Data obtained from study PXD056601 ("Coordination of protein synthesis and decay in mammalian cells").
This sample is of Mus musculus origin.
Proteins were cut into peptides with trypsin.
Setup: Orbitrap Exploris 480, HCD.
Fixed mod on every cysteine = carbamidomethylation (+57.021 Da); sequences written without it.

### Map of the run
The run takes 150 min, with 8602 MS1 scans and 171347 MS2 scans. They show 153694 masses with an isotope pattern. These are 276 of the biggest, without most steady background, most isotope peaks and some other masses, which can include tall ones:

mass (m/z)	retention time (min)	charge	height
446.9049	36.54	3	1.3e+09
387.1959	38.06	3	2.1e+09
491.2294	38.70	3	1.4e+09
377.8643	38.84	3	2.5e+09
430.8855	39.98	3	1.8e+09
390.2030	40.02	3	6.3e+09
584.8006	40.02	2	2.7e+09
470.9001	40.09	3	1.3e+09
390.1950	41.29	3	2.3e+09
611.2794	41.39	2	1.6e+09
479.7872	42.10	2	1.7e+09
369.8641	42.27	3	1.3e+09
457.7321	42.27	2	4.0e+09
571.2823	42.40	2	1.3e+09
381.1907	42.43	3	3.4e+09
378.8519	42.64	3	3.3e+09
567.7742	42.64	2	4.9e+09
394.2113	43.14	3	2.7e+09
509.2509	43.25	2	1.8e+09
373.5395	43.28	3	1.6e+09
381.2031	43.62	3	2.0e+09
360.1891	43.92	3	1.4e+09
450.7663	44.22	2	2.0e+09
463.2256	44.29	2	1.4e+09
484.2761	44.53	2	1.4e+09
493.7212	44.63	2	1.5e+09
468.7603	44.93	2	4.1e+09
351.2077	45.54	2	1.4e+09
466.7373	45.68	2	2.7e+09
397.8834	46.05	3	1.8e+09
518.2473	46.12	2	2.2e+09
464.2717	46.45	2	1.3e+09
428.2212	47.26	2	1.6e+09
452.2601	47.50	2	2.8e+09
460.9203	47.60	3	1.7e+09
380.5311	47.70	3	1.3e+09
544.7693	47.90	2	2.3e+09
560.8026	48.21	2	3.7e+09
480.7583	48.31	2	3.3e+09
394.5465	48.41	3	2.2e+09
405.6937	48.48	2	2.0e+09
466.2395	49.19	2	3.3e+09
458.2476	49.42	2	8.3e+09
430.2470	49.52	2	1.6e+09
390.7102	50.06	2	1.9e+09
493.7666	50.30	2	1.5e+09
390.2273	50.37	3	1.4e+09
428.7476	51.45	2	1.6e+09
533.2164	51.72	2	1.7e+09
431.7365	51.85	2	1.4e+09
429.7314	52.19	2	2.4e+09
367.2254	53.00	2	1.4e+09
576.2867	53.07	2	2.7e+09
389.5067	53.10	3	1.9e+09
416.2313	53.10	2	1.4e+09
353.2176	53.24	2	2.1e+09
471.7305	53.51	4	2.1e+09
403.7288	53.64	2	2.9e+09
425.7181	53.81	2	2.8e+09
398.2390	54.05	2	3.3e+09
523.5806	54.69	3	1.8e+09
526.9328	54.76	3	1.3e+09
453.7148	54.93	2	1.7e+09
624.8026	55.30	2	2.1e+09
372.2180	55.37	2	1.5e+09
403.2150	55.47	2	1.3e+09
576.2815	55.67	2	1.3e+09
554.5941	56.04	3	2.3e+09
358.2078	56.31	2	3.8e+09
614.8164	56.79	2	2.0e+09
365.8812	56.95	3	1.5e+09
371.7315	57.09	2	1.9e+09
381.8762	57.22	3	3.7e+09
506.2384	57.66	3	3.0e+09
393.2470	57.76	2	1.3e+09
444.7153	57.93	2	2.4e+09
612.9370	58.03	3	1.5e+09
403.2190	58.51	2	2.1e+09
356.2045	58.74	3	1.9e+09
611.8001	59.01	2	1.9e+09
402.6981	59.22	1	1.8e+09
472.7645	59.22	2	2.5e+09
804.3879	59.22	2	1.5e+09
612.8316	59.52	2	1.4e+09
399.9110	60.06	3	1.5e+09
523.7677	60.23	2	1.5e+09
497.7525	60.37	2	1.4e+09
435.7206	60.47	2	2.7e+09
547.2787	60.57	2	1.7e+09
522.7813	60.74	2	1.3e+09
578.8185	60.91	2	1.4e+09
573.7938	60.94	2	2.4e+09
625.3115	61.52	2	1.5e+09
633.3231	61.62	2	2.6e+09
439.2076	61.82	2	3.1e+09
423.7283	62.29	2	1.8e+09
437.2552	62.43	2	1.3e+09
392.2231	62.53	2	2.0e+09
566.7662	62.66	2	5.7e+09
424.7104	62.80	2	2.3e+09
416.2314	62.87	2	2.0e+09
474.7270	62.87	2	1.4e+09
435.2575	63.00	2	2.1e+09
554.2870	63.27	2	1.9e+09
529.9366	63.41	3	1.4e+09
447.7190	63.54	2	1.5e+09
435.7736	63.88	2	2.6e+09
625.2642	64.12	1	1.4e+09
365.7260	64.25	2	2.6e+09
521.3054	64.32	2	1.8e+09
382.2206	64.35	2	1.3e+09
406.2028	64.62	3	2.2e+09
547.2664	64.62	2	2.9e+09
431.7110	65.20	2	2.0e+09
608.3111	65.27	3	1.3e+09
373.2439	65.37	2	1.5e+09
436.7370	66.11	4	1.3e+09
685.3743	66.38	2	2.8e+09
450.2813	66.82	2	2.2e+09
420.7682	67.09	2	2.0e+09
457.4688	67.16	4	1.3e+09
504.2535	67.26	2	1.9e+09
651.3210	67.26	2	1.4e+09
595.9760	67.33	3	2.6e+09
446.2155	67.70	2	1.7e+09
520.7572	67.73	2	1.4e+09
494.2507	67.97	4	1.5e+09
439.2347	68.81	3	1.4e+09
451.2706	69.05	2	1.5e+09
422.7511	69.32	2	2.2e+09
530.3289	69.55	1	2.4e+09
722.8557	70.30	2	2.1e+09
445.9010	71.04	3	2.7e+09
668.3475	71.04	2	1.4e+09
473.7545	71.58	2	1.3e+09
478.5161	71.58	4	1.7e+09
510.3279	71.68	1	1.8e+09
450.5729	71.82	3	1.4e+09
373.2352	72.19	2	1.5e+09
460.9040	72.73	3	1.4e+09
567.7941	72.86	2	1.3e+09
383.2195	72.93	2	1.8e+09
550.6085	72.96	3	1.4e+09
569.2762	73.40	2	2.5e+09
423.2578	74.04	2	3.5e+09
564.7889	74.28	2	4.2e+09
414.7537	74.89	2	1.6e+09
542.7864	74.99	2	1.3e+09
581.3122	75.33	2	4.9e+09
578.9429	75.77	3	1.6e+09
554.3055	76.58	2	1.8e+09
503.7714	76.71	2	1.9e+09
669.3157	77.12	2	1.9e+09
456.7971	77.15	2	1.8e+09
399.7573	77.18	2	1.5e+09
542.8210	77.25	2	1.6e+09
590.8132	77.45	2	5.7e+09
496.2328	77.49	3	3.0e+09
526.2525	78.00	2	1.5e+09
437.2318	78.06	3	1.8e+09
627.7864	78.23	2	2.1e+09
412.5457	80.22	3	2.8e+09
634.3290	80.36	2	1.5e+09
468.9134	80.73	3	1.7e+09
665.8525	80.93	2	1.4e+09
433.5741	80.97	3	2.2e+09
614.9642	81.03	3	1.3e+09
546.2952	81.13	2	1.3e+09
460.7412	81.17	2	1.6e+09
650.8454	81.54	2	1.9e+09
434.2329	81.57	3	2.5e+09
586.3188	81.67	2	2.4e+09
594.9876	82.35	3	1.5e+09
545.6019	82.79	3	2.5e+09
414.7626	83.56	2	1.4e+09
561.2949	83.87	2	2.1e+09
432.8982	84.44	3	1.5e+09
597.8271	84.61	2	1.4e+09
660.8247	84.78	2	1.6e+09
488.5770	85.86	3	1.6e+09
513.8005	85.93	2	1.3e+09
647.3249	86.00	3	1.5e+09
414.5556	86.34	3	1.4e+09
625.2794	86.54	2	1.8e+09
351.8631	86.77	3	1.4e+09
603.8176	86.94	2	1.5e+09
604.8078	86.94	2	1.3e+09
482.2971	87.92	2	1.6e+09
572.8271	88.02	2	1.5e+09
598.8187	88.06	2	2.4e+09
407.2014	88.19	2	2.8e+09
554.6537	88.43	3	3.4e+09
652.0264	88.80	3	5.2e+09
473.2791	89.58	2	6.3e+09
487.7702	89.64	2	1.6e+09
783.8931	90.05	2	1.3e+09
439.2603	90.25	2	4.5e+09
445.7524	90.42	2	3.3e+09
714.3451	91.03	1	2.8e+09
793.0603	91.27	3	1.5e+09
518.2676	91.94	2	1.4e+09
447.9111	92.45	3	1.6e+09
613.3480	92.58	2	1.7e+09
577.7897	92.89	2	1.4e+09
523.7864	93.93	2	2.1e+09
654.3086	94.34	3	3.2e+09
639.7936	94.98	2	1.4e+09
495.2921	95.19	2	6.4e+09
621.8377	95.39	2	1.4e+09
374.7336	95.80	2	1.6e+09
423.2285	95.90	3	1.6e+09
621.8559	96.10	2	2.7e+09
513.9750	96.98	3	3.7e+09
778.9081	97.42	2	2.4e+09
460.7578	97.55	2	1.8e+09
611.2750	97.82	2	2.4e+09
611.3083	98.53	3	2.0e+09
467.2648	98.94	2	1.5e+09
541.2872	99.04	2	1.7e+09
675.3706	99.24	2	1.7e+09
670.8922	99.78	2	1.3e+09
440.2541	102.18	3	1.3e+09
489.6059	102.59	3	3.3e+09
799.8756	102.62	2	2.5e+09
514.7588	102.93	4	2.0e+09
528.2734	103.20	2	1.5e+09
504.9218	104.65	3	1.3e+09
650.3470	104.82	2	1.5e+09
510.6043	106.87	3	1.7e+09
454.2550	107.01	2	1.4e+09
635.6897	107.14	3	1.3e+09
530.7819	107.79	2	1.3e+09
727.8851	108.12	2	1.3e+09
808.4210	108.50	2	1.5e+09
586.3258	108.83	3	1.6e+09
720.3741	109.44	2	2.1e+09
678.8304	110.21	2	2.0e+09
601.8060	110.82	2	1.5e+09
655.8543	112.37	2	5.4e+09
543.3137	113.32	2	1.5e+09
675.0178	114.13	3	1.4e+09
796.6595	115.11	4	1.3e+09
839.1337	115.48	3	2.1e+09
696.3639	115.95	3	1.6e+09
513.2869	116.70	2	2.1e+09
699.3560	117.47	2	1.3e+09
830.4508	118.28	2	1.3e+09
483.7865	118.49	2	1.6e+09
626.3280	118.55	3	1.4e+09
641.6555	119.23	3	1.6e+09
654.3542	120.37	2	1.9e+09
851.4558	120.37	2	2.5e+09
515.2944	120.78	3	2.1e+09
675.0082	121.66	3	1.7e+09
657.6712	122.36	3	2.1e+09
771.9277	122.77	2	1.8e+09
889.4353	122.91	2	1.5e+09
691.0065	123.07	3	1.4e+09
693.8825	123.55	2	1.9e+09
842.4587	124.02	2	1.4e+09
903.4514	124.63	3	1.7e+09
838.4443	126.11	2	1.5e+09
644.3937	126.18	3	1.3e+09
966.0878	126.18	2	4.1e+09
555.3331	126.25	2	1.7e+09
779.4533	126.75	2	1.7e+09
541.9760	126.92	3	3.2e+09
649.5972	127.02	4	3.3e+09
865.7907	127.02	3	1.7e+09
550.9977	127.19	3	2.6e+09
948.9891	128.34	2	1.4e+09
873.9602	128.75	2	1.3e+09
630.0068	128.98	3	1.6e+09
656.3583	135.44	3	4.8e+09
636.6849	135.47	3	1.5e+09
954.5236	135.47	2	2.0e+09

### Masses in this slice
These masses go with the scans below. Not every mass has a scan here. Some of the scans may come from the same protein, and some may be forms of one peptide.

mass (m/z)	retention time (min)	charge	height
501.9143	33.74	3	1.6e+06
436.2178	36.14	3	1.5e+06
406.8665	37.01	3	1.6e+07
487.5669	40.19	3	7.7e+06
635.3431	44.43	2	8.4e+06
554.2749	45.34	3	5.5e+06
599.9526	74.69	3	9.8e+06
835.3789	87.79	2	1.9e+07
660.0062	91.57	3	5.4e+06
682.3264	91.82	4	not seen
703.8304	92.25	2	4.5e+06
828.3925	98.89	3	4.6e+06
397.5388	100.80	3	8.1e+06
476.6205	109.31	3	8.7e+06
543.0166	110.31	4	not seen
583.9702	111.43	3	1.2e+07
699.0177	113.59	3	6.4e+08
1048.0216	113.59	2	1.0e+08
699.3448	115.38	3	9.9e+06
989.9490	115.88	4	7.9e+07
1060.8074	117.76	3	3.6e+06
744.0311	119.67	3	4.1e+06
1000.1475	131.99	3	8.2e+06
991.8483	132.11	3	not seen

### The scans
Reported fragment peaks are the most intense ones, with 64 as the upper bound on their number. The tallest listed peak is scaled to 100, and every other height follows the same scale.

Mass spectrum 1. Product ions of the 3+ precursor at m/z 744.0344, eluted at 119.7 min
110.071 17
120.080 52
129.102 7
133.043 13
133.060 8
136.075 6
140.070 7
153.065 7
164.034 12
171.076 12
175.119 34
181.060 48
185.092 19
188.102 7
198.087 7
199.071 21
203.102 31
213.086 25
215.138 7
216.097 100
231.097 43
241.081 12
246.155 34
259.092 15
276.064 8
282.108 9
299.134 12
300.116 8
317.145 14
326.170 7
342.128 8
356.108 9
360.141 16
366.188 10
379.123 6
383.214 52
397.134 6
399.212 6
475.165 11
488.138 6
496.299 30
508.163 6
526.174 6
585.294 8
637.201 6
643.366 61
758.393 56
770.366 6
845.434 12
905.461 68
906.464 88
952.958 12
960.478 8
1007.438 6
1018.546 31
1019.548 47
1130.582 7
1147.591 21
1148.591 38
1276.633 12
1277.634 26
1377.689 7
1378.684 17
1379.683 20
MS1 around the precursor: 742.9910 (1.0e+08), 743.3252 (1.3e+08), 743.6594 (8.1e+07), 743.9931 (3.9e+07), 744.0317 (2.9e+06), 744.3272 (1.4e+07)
What each peak is:
175.119	y1
399.212	y3
585.294	y4
845.434	y6
960.478	y7
952.958	y15 2+
213.086	b2
326.170	b3
185.092	a2
110.071	H immonium
120.080	F immonium
Proposed peptide: DPLSEITEQEKDFLWSHR, 0.90

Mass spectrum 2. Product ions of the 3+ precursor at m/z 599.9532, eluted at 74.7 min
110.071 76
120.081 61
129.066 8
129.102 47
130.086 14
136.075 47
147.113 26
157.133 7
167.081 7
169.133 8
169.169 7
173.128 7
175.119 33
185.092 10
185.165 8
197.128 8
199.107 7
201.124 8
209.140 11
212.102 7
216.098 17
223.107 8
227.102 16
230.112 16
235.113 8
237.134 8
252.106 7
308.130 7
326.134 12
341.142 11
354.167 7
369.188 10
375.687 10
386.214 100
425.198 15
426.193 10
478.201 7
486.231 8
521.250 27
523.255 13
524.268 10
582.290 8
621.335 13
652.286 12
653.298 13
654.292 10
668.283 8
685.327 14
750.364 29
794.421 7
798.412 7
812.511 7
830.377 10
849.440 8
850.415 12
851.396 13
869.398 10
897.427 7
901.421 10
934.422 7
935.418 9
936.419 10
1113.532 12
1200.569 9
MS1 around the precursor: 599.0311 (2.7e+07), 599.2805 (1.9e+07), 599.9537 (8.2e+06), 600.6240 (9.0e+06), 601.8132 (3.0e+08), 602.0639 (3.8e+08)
What each peak is:
147.113	y1
425.198	y3
524.268	y4
750.364	y6
375.687	y6 2+
897.427	y7
830.377	b7
901.421	b8
129.102	y1-H2O
130.086	y1-NH3
120.081	b2-H2O 2+
136.075	Y immonium
Proposed peptide: KQLGCQDAFPEVYDK, 0.90

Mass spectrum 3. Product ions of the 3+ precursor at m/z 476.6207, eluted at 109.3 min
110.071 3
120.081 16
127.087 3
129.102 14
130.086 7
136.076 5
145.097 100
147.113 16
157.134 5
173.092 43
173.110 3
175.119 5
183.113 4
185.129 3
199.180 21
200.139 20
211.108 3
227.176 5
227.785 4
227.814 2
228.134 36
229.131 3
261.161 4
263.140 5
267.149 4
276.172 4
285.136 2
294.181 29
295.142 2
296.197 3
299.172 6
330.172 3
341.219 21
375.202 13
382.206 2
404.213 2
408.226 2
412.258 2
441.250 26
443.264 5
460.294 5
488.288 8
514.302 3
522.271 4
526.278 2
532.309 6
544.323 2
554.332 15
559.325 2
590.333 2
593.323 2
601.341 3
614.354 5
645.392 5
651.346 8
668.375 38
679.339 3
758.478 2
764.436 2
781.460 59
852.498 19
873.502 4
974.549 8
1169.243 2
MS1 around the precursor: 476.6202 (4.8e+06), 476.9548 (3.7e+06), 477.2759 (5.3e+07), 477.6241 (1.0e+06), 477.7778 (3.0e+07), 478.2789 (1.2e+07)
What each peak is:
147.113	y1
404.213	y3
532.309	y4
645.392	y5
758.478	y6
873.502	y7
974.549	y8
544.323	y9 2+
601.341	y10 2+
227.176	b2
341.219	b3
129.102	y1-H2O
130.086	y1-NH3
514.302	y4-H2O
199.180	a2
Proposed peptide: LINLTDILKQEK, 0.99
Likely also present: TALNLFFK, 2+, precursor 477.28. Ions: b2 173.092, y2 294.181, y3 441.250, y4 554.332, y5 668.375, y6 781.460, y7 852.498

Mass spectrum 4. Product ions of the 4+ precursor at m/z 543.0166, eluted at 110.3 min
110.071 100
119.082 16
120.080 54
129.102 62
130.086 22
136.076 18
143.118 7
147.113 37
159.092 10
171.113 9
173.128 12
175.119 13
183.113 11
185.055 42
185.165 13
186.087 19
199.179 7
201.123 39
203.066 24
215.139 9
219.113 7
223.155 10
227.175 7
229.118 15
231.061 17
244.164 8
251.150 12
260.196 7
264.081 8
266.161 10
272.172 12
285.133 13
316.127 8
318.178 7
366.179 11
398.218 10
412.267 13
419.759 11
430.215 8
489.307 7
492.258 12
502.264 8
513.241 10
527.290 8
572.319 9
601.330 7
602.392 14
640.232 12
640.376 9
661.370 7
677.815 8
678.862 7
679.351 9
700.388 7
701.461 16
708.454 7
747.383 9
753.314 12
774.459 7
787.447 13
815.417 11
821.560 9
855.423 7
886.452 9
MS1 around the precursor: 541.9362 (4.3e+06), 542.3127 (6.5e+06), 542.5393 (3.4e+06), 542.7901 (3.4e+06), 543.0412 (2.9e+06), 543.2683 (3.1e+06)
What each peak is:
147.113	y1
412.267	y3
527.290	y4
640.376	y5
787.447	y6
678.862	y11 2+
747.383	y12 2+
231.061	b2
129.102	y1-H2O
130.086	y1-NH3
203.066	a2
366.179	int. HID
398.218	int. LFH
513.241	int. FHID
110.071	H immonium
120.080	F immonium
Proposed peptide: DDGQLFHIDFGHFLDHKK, 0.90
Likely also present: DHADSNIVIMLVGNK, 3+, precursor 542.61. Ions: y3 318.178, b6 640.232, y6 661.370, b7 753.314

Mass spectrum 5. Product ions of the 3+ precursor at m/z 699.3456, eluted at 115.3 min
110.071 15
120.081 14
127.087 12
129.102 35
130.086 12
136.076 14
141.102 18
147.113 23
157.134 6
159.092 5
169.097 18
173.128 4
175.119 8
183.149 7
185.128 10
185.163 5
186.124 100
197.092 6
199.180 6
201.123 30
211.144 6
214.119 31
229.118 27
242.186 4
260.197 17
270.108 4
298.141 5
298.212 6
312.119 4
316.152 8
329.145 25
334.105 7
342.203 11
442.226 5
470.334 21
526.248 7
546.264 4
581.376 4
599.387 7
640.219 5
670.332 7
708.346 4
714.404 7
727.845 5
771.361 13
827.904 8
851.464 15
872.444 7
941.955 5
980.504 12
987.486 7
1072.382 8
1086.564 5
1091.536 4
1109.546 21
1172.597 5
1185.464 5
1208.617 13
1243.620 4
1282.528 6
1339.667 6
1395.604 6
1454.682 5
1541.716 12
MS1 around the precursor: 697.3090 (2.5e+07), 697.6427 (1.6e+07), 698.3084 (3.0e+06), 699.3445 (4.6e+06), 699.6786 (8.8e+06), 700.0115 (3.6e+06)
What each peak is:
147.113	y1
260.197	y2
470.334	y4
714.404	y6
851.464	y7
980.504	y8
1109.546	y9
1208.617	y10
1339.667	y11
670.332	y11 2+
1454.682	y12
727.845	y12 2+
1541.716	y13
771.361	y13 2+
827.904	y14 2+
941.955	y16 2+
214.119	b2
329.145	b3
442.226	b4
987.486	b9
129.102	y1-H2O
130.086	y1-NH3
242.186	y2-H2O
1091.536	y9-H2O
197.092	b2-NH3
312.119	b3-NH3
186.124	a2
173.128	int. LS-CO
183.149	int. PI-CO
201.123	int. LS
211.144	int. PI
229.118	int. DL
298.141	int. LSD-H2O
316.152	int. LSD
334.105	int. SDM
342.203	int. DLL
110.071	H immonium
Proposed peptide: NVDLLSDMVQ[Deamidated]EHDEPILK, 0.99

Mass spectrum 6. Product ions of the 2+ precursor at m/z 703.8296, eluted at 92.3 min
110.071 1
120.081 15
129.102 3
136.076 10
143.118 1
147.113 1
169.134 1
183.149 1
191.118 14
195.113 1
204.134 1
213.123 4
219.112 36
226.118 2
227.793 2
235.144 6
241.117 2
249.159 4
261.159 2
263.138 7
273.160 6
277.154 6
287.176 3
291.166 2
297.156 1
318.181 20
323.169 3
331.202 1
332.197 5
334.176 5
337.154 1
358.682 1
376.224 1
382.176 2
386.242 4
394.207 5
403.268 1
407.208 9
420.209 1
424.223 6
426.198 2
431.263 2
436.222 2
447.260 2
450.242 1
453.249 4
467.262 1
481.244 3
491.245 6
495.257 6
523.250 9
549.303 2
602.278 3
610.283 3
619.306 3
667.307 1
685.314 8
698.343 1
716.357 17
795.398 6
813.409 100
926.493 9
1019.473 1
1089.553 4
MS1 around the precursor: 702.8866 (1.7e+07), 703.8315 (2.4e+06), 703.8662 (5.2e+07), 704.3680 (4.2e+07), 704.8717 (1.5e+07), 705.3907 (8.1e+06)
What each peak is: no assignments
Proposed peptide: not identified
Several fragments fit a peptide of similar m/z: FAVYLPPQAESGK, 2+, precursor 703.87. Ions: y1 147.113, y2 204.134, b2 219.112, y3 291.166, b3 318.181, y4 420.209, b4 481.244, y5 491.245, y6 619.306, y7 716.357, y8 813.409, y9 926.493, y10 1089.553

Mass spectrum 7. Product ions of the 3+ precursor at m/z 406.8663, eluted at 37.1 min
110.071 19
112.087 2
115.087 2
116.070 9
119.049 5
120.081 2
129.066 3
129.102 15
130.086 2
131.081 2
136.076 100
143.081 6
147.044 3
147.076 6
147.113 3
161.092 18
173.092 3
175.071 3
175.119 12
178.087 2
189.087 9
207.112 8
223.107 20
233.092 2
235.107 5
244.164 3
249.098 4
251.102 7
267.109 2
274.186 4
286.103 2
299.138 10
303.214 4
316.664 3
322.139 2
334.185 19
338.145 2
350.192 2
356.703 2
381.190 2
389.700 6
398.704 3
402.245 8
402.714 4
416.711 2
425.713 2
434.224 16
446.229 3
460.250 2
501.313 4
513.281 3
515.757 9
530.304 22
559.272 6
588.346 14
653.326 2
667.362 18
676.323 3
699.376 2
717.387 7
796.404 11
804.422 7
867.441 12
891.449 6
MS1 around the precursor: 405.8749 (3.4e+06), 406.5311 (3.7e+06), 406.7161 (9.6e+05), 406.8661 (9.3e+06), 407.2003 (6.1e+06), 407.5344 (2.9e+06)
What each peak is:
147.113	y1
244.164	y2
501.313	y4
588.346	y5
717.387	y6
804.422	y7
402.714	y7 2+
891.449	y8
446.229	y8 2+
129.102	y1-H2O
130.086	y1-NH3
699.376	y6-H2O
350.192	y6-H2O 2+
299.138	a2
112.087	R-NH3 immonium
136.076	Y immonium
Proposed peptide: YYSSESTRPK via the M+1 peak, 0.90

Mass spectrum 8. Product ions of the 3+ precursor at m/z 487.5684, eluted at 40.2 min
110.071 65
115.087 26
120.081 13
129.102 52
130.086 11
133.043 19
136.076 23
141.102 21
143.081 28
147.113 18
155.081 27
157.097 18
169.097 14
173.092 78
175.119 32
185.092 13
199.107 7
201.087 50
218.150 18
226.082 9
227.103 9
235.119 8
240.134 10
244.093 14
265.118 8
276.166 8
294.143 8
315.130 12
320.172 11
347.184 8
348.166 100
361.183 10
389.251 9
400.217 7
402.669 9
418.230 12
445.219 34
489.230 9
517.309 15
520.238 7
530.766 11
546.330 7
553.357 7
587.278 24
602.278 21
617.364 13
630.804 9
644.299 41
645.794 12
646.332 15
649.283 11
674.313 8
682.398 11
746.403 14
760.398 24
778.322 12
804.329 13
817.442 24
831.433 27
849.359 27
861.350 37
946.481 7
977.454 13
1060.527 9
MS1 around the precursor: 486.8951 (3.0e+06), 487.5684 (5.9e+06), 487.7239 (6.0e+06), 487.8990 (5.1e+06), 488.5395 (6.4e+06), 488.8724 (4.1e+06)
What each peak is:
147.113	y1
218.150	y2
418.230	y4
546.330	y5
617.364	y6
746.403	y7
817.442	y8
946.481	y9
1060.527	y10
530.766	y10 2+
630.804	y12 2+
201.087	b2
129.102	y1-H2O
130.086	y1-NH3
400.217	y4-H2O
649.283	b13-NH3 2+
173.092	a2
315.130	int. AEN
Proposed peptide: AEAENEAEAKAEAK, 0.99
Likely also present: APSPEKAEEESER, 3+, precursor 486.89. Ions: b2 169.097, y1 175.119, y4 520.238, y6 778.322, y7 849.359, y8 977.454

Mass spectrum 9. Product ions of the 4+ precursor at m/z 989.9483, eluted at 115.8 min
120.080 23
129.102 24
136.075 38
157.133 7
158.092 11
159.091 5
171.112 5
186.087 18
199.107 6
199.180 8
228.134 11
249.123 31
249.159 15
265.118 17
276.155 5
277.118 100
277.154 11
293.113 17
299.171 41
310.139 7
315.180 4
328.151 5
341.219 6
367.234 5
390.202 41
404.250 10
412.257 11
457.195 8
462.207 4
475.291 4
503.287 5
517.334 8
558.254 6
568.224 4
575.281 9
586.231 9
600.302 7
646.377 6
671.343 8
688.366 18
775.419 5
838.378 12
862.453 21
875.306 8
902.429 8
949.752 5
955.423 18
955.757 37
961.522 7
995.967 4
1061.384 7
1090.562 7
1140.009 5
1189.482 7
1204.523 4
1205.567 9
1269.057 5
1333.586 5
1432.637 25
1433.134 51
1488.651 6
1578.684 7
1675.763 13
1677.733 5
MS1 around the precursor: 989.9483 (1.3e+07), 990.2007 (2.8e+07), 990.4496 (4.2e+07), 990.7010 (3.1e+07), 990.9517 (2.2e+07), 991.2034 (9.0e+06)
What each peak is:
276.155	y2
404.250	y3
517.334	y4
646.377	y5
775.419	y6
862.453	y7
961.522	y8
1090.562	y9
1578.684	y13
1675.763	y14
838.378	y14 2+
902.429	y15 2+
1140.009	y18 2+
1204.523	y19 2+
1269.057	y20 2+
955.423	y23 3+
277.118	b2
390.202	b3
503.287	b4
688.366	b6
129.102	y1-H2O
315.180	y5-NH3 2+
600.302	b5-NH3
671.343	b6-NH3
249.123	a2
475.291	a4
158.092	int. NA-CO
171.112	int. PT-CO
186.087	int. NA
199.107	int. PT
228.134	int. IN
249.159	int. IY-CO
265.118	int. YE-CO
277.154	int. IY
293.113	int. YE
299.171	int. INA
310.139	int. EPT-H2O
328.151	int. EPT
341.219	int. IIN
412.257	int. IINA
457.195	int. EPTE
586.231	int. PTEEE
120.080	F immonium
136.075	Y immonium
159.091	W immonium
955.757	y23 3+ isotope
Proposed peptide: FEIINAIYEPTEEECEWKPDEEDEVSEELKEK, 0.99

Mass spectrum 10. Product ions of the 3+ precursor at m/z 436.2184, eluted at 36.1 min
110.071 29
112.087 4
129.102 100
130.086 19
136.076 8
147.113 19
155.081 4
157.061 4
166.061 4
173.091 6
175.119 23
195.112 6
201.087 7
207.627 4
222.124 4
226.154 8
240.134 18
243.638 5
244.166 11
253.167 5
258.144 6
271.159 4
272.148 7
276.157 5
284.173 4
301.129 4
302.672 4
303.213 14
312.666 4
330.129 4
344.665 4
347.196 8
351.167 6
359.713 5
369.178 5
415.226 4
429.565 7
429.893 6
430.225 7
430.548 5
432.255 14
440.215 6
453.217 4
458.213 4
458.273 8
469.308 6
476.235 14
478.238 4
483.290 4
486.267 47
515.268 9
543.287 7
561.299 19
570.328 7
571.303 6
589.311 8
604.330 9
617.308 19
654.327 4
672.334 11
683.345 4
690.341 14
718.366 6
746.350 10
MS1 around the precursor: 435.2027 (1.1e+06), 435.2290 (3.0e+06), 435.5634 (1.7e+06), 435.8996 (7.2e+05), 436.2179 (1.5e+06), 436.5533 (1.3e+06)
What each peak is:
175.119	y1
303.213	y2
432.255	y3
561.299	y4
690.341	y5
486.267	b4
243.638	b4 2+
617.308	b5
746.350	b6
415.226	y3-NH3
207.627	y3-H2O 2+
543.287	y4-H2O
272.148	y4-H2O 2+
672.334	y5-H2O
253.167	b2-NH3
458.273	a4
589.311	a5
430.548	precursor-NH3 3+
112.087	R-NH3 immonium
Proposed peptide: LRSEMEEEKR, 0.99

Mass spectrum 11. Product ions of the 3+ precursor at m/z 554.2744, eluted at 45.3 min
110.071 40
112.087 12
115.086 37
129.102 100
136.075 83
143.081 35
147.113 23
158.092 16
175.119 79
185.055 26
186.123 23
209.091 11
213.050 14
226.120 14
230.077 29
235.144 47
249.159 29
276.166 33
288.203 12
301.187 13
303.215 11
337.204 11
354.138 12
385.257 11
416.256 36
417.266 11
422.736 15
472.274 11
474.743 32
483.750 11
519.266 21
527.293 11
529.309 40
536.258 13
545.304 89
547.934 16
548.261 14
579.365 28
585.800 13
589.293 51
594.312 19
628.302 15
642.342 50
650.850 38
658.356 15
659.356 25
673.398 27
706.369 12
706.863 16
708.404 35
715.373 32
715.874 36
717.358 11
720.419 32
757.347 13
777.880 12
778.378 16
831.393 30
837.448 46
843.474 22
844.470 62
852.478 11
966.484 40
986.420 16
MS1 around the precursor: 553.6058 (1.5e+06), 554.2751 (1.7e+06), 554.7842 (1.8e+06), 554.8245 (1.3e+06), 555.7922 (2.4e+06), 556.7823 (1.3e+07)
What each peak is:
175.119	y1
288.203	y2
545.304	y4
673.398	y5
337.204	y5 2+
594.312	y9 2+
650.850	y10 2+
715.373	y11 2+
230.077	b2
628.302	b5
757.347	b6
986.420	b8
158.092	y1-NH3
527.293	y4-H2O
585.800	y9-NH3 2+
642.342	y10-NH3 2+
706.369	y11-H2O 2+
706.863	y11-NH3 2+
213.050	b2-NH3
547.934	precursor-NH3 3+
112.087	R-NH3 immonium
715.874	y11 2+ isotope
Proposed peptide: DNELRENDKEQLR via the M+2 peak, 0.99

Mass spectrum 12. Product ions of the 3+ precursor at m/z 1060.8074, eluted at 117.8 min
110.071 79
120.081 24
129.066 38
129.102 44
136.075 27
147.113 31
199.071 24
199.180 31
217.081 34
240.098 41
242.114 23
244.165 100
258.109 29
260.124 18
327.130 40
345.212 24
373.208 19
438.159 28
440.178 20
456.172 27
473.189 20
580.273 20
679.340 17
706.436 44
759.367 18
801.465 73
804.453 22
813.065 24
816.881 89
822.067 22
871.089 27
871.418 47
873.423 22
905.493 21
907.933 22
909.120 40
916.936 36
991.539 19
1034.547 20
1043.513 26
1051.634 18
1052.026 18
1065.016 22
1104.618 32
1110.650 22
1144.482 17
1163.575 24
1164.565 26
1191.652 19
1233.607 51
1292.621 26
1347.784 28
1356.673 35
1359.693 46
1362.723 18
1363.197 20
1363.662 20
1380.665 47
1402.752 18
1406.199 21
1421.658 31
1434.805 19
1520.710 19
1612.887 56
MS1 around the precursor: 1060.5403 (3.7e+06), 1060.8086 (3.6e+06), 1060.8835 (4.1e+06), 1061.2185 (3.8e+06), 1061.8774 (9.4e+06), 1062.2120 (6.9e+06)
What each peak is:
147.113	y1
804.453	y7
905.493	y8
1034.547	y9
1163.575	y10
1292.621	y11
1421.658	y12
1520.710	y13
258.109	b2
129.102	y1-H2O
816.881	y14-NH3 2+
240.098	b2-H2O
327.130	b3-H2O
456.172	b4-H2O
473.189	int. DLED
Proposed peptide: EQSELDQDLEDVEEVEEEETGEETKIK via the M+1 peak, 0.90

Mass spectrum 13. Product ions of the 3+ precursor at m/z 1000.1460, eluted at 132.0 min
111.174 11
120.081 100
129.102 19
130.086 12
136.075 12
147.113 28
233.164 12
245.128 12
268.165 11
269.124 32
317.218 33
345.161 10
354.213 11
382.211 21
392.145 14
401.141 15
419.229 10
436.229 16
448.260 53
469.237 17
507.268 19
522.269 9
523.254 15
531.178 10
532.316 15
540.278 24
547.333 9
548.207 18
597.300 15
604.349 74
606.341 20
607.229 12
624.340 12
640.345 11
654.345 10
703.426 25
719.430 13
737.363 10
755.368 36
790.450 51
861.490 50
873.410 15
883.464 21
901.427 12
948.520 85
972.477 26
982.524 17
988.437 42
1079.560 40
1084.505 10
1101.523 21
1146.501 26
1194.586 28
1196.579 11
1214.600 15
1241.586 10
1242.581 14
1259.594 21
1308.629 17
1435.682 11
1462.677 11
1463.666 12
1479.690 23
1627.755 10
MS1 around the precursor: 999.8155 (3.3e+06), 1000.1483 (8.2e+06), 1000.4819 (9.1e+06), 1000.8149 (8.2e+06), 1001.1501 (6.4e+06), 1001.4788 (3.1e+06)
What each peak is:
147.113	y1
317.218	y3
448.260	y4
547.333	y5
604.349	y6
790.450	y8
861.490	y9
948.520	y10
1079.560	y11
1194.586	y12
1308.629	y13
1479.690	y15
540.278	b6
755.368	b8
1146.501	b11
1259.594	b12
129.102	y1-H2O
130.086	y1-NH3
1462.677	y15-NH3
522.269	b6-H2O
523.254	b6-NH3
737.363	b8-H2O
1241.586	b12-H2O
269.124	int. PGN
345.161	int. GVMG
382.211	int. PGNL
392.145	int. FED
401.141	int. GNND
597.300	int. PGNLSQ
120.081	F immonium
1242.581	b12-H2O isotope
Proposed peptide: ASPGNLSQFEDILFGNNDMSASVGVMGIK, 0.99
Likely also present: ITAFVPNDGCLNFIEENDEVLVAGFGR, 3+, precursor 999.49. Ions: y4 436.229, y5 507.268, b5 532.316, y6 606.341

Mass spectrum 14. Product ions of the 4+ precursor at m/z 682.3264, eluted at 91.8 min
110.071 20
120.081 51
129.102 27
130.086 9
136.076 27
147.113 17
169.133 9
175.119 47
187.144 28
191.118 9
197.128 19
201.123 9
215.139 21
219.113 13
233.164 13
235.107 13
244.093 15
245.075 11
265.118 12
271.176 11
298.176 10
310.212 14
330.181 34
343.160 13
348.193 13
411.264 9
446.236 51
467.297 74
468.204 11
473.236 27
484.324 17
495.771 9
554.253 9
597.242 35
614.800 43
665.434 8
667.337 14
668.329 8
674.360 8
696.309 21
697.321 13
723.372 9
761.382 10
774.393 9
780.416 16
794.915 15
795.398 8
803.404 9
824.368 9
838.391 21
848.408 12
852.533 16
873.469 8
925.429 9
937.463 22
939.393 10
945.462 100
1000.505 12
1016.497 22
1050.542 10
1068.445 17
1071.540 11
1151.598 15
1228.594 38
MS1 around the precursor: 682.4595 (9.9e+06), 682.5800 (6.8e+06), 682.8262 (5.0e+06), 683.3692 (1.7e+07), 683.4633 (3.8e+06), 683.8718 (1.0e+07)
What each peak is:
147.113	y1
803.404	y6
1228.594	y10
614.800	y10 2+
468.204	b4
597.242	b5
696.309	b6
824.368	b7
939.393	b8
1068.445	b9
129.102	y1-H2O
130.086	y1-NH3
343.160	int. VQD
110.071	H immonium
120.081	F immonium
Proposed peptide: HACVEVQDEVAFIPNDVHFEKDK, 0.90

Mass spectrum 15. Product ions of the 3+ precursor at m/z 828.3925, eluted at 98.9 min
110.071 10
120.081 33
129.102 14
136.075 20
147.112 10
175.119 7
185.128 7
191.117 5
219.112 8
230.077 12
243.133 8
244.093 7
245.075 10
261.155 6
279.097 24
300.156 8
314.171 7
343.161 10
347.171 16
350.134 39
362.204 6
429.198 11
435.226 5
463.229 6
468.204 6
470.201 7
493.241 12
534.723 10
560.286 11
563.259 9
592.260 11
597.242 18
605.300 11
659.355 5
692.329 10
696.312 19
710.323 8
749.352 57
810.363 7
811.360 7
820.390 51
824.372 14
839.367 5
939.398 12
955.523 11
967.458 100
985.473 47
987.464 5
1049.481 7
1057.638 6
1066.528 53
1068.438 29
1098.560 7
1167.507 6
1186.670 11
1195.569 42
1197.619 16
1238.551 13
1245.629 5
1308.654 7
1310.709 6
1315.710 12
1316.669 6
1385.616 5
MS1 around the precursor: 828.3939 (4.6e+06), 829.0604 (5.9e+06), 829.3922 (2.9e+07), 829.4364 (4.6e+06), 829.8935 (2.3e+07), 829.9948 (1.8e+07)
Compared with scan 14, the neutral mass is about 243.12 Da lighter. The peaks in common include scan 14's b4, b5, b6, b7, b8, b9 and y1. Moved by the same mass, divided by the ion's charge: that scan's y6 to 560.286 (y4 here), y10 to 985.473 (y8 here), y10 2+ to 493.241 (y8 2+ here).
What each peak is:
147.112	y1
560.286	y4
659.355	y5
985.473	y8
493.241	y8 2+
1098.560	y9
1245.629	y10
1316.669	y11
468.204	b4
597.242	b5
696.312	b6
824.372	b7
939.398	b8
470.201	b8 2+
1068.438	b9
534.723	b9 2+
1167.507	b10
1238.551	b11
1385.616	b12
129.102	y1-H2O
967.458	y8-H2O
300.156	int. EVA
343.161	int. VQD
563.259	int. PNDVH
710.323	int. PNDVHF
110.071	H immonium
120.081	F immonium
Proposed peptide: HACVEVQDEVAFIPNDVHFEK, 0.99

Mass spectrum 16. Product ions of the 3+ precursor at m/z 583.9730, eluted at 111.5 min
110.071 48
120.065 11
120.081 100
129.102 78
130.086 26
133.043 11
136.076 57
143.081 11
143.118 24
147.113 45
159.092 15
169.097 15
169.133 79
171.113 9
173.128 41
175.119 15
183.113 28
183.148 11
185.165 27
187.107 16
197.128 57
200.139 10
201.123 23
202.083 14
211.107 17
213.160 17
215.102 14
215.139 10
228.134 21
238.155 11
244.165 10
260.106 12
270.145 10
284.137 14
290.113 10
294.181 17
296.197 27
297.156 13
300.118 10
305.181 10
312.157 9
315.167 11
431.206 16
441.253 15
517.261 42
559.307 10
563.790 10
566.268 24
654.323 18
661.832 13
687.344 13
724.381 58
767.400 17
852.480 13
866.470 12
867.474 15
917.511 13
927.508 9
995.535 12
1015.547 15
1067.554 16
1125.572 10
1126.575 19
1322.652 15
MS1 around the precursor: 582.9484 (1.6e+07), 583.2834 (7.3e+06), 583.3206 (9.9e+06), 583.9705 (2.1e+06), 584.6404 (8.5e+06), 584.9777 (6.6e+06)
What each peak is:
147.113	y1
294.181	y2
441.253	y3
724.381	y5
852.480	y6
1015.547	y7
1322.652	y10
661.832	y10 2+
228.134	b2
315.167	b3
129.102	y1-H2O
130.086	y1-NH3
211.107	b2-NH3
297.156	b3-H2O
200.139	a2
431.206	int. PWF
120.081	F immonium
136.076	Y immonium
159.092	W immonium
Proposed peptide: LNSIGSYYKPWFFK, 0.99

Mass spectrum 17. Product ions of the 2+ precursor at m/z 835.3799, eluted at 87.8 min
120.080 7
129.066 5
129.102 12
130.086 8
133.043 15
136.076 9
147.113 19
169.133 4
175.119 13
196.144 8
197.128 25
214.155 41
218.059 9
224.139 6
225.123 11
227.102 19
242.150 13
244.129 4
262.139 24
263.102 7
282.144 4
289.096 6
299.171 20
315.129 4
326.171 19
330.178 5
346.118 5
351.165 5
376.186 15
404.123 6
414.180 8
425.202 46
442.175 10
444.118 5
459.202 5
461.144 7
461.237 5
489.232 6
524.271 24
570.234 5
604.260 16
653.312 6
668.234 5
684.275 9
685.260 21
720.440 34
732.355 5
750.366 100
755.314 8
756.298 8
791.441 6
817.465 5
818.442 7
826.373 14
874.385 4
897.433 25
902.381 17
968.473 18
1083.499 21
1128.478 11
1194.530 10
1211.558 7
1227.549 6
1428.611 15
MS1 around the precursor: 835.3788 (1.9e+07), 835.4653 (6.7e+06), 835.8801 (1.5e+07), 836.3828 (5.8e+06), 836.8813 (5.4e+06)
Against scan 2, the neutral mass is about 128.09 Da lighter. The peaks in common include that scan's y1, y3, y4, y6 and y7.
What each peak is:
147.113	y1
262.139	y2
425.202	y3
524.271	y4
653.312	y5
750.366	y6
897.433	y7
968.473	y8
1083.499	y9
1211.558	y10
1428.611	y12
242.150	b2
299.171	b3
459.202	b4
129.102	y1-H2O
130.086	y1-NH3
244.129	y2-H2O
732.355	y6-H2O
1194.530	y10-NH3
224.139	b2-H2O
225.123	b2-NH3
282.144	b3-NH3
442.175	b4-NH3
570.234	b5-NH3
684.275	b6-H2O
685.260	b6-NH3
755.314	b7-H2O
756.298	b7-NH3
902.381	b8-H2O
1128.478	b10-H2O
1227.549	b11-H2O
214.155	a2
826.373	precursor-H2O 2+
218.059	int. GC
227.102	int. PE
289.096	int. CQ
315.129	int. QDA
326.171	int. PEV
346.118	int. GCQ
404.123	int. CQD
461.144	int. GCQD
489.232	int. PEVY
604.260	int. PEVYD
120.080	F immonium
133.043	C(cam) immonium
136.076	Y immonium
Proposed peptide: QLGCQDAFPEVYDK, 0.99

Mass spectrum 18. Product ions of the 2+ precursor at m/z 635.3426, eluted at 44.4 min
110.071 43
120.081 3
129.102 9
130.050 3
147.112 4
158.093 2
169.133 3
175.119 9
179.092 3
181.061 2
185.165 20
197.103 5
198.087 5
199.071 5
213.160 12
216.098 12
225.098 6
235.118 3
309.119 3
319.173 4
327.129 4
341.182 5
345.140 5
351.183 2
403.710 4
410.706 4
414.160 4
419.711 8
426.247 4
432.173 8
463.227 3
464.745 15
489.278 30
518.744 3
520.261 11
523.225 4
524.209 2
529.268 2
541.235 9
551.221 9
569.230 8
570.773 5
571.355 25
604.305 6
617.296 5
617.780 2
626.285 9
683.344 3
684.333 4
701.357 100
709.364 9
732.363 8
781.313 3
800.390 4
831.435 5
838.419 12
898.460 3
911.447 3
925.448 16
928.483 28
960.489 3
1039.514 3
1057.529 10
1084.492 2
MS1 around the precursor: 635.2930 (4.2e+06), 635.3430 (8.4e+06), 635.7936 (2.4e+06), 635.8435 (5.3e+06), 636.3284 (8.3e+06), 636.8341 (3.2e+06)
What each peak is:
147.112	y1
732.363	y6
831.435	y7
928.483	y8
464.745	y8 2+
1057.529	y9
529.268	y9 2+
213.160	b2
129.102	y1-H2O
1039.514	y9-H2O
520.261	y9-H2O 2+
185.165	a2
Proposed peptide: VIEPVGNREEK, 0.99

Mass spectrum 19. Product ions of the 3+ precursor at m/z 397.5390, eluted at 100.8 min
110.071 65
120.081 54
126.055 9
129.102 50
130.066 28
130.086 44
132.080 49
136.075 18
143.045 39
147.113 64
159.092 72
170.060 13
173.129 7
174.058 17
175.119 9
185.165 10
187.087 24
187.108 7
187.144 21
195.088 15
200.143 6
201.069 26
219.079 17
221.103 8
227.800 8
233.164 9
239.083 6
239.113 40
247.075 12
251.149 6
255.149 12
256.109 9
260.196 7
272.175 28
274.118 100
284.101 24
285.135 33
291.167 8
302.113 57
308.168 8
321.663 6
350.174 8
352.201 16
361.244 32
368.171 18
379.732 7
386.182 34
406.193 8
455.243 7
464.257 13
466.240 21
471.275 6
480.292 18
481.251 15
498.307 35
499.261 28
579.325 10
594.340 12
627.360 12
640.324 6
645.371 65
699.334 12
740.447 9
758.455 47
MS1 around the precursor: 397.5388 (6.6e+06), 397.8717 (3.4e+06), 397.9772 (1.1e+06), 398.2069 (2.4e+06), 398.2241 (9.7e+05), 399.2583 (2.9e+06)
What each peak is:
147.113	y1
260.196	y2
361.244	y3
498.307	y4
645.371	y5
758.455	y6
379.732	y6 2+
247.075	b2
129.102	y1-H2O
130.086	y1-NH3
480.292	y4-H2O
627.360	y5-H2O
740.447	y6-H2O
464.257	y7-NH3 2+
219.079	a2
352.201	int. HTI
368.171	int. FHT-H2O
386.182	int. FHT
110.071	H immonium
120.081	F immonium
159.092	W immonium
Proposed peptide: MDWIFHTIK, 0.99

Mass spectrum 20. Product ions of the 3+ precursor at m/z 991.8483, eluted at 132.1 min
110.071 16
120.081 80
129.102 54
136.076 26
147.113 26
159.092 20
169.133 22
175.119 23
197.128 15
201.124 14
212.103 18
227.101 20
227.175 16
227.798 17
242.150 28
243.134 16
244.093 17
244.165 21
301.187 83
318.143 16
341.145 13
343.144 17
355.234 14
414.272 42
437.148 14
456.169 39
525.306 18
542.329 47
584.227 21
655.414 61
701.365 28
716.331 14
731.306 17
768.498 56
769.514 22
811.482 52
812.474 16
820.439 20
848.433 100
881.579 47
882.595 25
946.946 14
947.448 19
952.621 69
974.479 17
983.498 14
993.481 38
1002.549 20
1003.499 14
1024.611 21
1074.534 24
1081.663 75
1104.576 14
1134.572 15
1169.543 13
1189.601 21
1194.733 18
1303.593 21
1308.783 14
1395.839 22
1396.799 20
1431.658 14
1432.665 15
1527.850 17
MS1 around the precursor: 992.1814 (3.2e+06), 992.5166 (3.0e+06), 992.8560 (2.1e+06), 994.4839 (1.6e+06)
What each peak is:
147.113	y1
244.165	y2
301.187	y3
414.272	y4
542.329	y5
655.414	y6
768.498	y7
881.579	y8
952.621	y9
1081.663	y10
1308.783	y12
701.365	b6
848.433	b7
1074.534	b9
1303.593	b11
1431.658	b12
716.331	b12 2+
946.946	b16 2+
129.102	y1-H2O
525.306	y5-NH3
820.439	a7
227.101	int. PE
227.175	int. LL
242.150	int. IQ
243.134	int. LE
244.093	int. EN
341.145	int. PEN
355.234	int. LIQ
437.148	int. CEF
456.169	int. PEND
584.227	int. PENDQ
120.081	F immonium
947.448	b16 2+ isotope
1432.665	b12 isotope
Proposed peptide: KLGLCEFPENDQFSNLEALLIQIGPK, 0.99

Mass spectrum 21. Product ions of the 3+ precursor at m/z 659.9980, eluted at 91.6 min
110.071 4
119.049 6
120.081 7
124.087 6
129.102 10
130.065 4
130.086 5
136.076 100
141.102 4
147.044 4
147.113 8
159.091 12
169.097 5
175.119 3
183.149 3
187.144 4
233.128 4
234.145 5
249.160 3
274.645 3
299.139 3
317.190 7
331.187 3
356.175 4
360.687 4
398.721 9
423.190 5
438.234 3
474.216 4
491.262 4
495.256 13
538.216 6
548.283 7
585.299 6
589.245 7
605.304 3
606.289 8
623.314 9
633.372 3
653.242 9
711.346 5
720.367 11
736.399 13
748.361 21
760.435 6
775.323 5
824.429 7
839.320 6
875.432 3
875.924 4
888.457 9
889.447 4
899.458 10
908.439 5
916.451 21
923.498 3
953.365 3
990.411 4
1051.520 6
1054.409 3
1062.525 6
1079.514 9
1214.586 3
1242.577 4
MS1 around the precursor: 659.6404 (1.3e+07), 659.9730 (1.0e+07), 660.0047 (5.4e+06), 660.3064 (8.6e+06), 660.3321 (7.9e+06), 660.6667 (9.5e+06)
What each peak is:
147.113	y1
234.145	y2
438.234	y4
495.256	y5
623.314	y6
736.399	y7
899.458	y8
1062.525	y9
585.299	b5
748.361	b6
916.451	b8
1079.514	b9
1242.577	b10
129.102	y1-H2O
130.086	y1-NH3
605.304	y6-H2O
606.289	y6-NH3
720.367	a6
888.457	a8
1051.520	a9
1214.586	a10
141.102	int. PA-CO
169.097	int. PA
120.081	F immonium
136.076	Y immonium
Proposed peptide: LREEGYPAYYLQGGFSK, 0.90

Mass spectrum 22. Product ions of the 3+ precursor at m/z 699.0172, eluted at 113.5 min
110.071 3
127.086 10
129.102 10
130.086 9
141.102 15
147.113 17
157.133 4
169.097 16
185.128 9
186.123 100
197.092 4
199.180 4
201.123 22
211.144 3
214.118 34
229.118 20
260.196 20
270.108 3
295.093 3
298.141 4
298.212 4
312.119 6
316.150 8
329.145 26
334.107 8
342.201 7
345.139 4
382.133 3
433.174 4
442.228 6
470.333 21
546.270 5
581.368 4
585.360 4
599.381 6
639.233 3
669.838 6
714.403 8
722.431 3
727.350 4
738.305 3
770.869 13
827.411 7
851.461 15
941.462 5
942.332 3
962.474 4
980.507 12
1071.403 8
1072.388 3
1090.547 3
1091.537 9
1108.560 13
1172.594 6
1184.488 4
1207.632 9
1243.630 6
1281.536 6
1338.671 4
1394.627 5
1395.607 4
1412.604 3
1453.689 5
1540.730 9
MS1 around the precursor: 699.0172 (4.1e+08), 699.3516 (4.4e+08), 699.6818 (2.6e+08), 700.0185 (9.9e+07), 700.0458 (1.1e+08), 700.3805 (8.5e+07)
Relative to scan 5, the neutral mass is about 0.99 Da lighter. Shared peaks include scan 5's b3, b4, y1, y2, y4, y6, y7 and y8. Moved by the same mass, divided by the ion's charge: that scan's y9 to 1108.560, y10 to 1207.632, y11 to 1338.671, y11 2+ to 669.838, y12 to 1453.689.
What each peak is:
147.113	y1
260.196	y2
470.333	y4
599.381	y5
714.403	y6
851.461	y7
980.507	y8
1108.560	y9
1207.632	y10
1338.671	y11
669.838	y11 2+
1453.689	y12
727.350	y12 2+
1540.730	y13
770.869	y13 2+
827.411	y14 2+
941.462	y16 2+
214.118	b2
329.145	b3
442.228	b4
129.102	y1-H2O
130.086	y1-NH3
581.368	y5-H2O
1090.547	y9-H2O
1091.537	y9-NH3
546.270	y9-NH3 2+
197.092	b2-NH3
312.119	b3-NH3
186.123	a2
201.123	int. LS
211.144	int. PI
229.118	int. DL
298.141	int. LSD-H2O
316.150	int. LSD
334.107	int. SDM
342.201	int. DLL
382.133	int. EHD
433.174	int. SDMV
110.071	H immonium
Proposed peptide: NVDLLSDMVQEHDEPILK, 0.99

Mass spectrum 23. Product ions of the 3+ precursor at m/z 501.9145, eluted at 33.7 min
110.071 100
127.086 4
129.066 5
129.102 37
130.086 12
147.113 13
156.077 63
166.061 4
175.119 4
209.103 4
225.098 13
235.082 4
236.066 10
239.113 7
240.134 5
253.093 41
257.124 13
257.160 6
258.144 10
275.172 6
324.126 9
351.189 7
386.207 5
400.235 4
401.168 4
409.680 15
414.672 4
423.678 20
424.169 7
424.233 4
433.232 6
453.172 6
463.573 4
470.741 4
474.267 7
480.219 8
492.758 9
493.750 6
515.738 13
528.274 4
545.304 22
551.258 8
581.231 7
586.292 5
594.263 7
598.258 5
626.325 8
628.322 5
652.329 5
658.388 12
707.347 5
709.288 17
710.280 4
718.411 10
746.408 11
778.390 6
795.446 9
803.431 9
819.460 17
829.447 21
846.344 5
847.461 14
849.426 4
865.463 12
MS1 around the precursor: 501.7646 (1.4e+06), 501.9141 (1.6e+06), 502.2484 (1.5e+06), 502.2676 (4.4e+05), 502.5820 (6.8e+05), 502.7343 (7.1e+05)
What each peak is:
147.113	y1
275.172	y2
474.267	y4
545.304	y5
658.388	y6
795.446	y7
626.325	y11 2+
463.573	y12 3+
253.093	b2
324.126	b3
453.172	b4
581.231	b5
709.288	b6
846.344	b7
423.678	b7 2+
480.219	b8 2+
515.738	b9 2+
551.258	b10 2+
129.102	y1-H2O
130.086	y1-NH3
257.160	y2-H2O
258.144	y2-NH3
386.207	y3-NH3
528.274	y5-NH3
235.082	b2-H2O
414.672	b7-H2O 2+
225.098	a2
209.103	int. HA
257.124	int. QQ
110.071	H immonium
Proposed peptide: DHAEQQHIAAQQK, 0.99

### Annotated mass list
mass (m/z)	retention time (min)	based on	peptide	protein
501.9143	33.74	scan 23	DHAEQQHIAAQQK	Inip
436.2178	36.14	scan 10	LRSEMEEEKR	Zmynd11
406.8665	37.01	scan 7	YYSSESTRPK via the M+1 peak	-
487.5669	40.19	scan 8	AEAENEAEAKAEAK	Dusp9
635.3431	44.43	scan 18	VIEPVGNREEK	Pik3ca
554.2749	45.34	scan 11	DNELRENDKEQLR via the M+2 peak	Pik3ca
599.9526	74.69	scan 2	KQLGCQDAFPEVYDK	Dhcr24
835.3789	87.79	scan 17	QLGCQDAFPEVYDK	Dhcr24
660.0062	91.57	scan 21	LREEGYPAYYLQGGFSK	Dusp9
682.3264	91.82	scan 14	HACVEVQDEVAFIPNDVHFEKDK	Msh2
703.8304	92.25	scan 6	unknown	-
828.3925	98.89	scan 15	HACVEVQDEVAFIPNDVHFEK	Msh2
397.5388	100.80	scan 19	MDWIFHTIK	Pik3ca
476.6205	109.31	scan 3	LINLTDILKQEK	Pik3ca
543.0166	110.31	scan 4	DDGQLFHIDFGHFLDHKK	Pik3ca
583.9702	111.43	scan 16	LNSIGSYYKPWFFK	Dhcr24
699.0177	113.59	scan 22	NVDLLSDMVQEHDEPILK	Nap1l1
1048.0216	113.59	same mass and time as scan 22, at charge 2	NVDLLSDMVQEHDEPILK	Nap1l1
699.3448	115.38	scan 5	NVDLLSDMVQ[Deamidated]EHDEPILK	Nap1l1
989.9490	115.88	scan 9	FEIINAIYEPTEEECEWKPDEEDEVSEELKEK	Nap1l1
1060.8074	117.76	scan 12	EQSELDQDLEDVEEVEEEETGEETKIK via the M+1 peak	Nap1l1
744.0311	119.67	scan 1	DPLSEITEQEKDFLWSHR	Pik3ca
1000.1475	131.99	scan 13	ASPGNLSQFEDILFGNNDMSASVGVMGIK	Msh2
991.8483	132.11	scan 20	KLGLCEFPENDQFSNLEALLIQIGPK	Msh2

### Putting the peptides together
- Scans 1, 3, 4, 11, 18 and 19: 6 peptides of Phosphatidylinositol 4,5-bisphosphate 3-kinase catalytic subunit alpha isoform (Pik3ca, P42337). These scans cover residues 101-111, 520-532, 538-555, 712-723, 925-942 and 1055-1063 of its 1068 residues.
- Scans 2, 16 and 17: 3 peptides of Delta(24)-sterol reductase (Dhcr24, Q8VCH6). These scans cover residues 293-306 and 495-509 of its 516 residues.
- Scans 5, 9, 12 and 22: 3 peptides of Nucleosome assembly protein 1-like 1 (Nap1l1, P28656). These scans cover residues 8-34, 118-149 and 177-194 of its 391 residues.
- Scans 8 and 21: 2 peptides of Dual specificity protein phosphatase (Dusp9, Q7TNL7). These scans cover residues 120-133 and 181-197 of its 452 residues.
- Scans 13, 14, 15 and 20: 4 peptides of DNA mismatch repair protein Msh2 (Msh2, P43247). These scans cover residues 123-151, 172-197 and 639-661 of its 935 residues.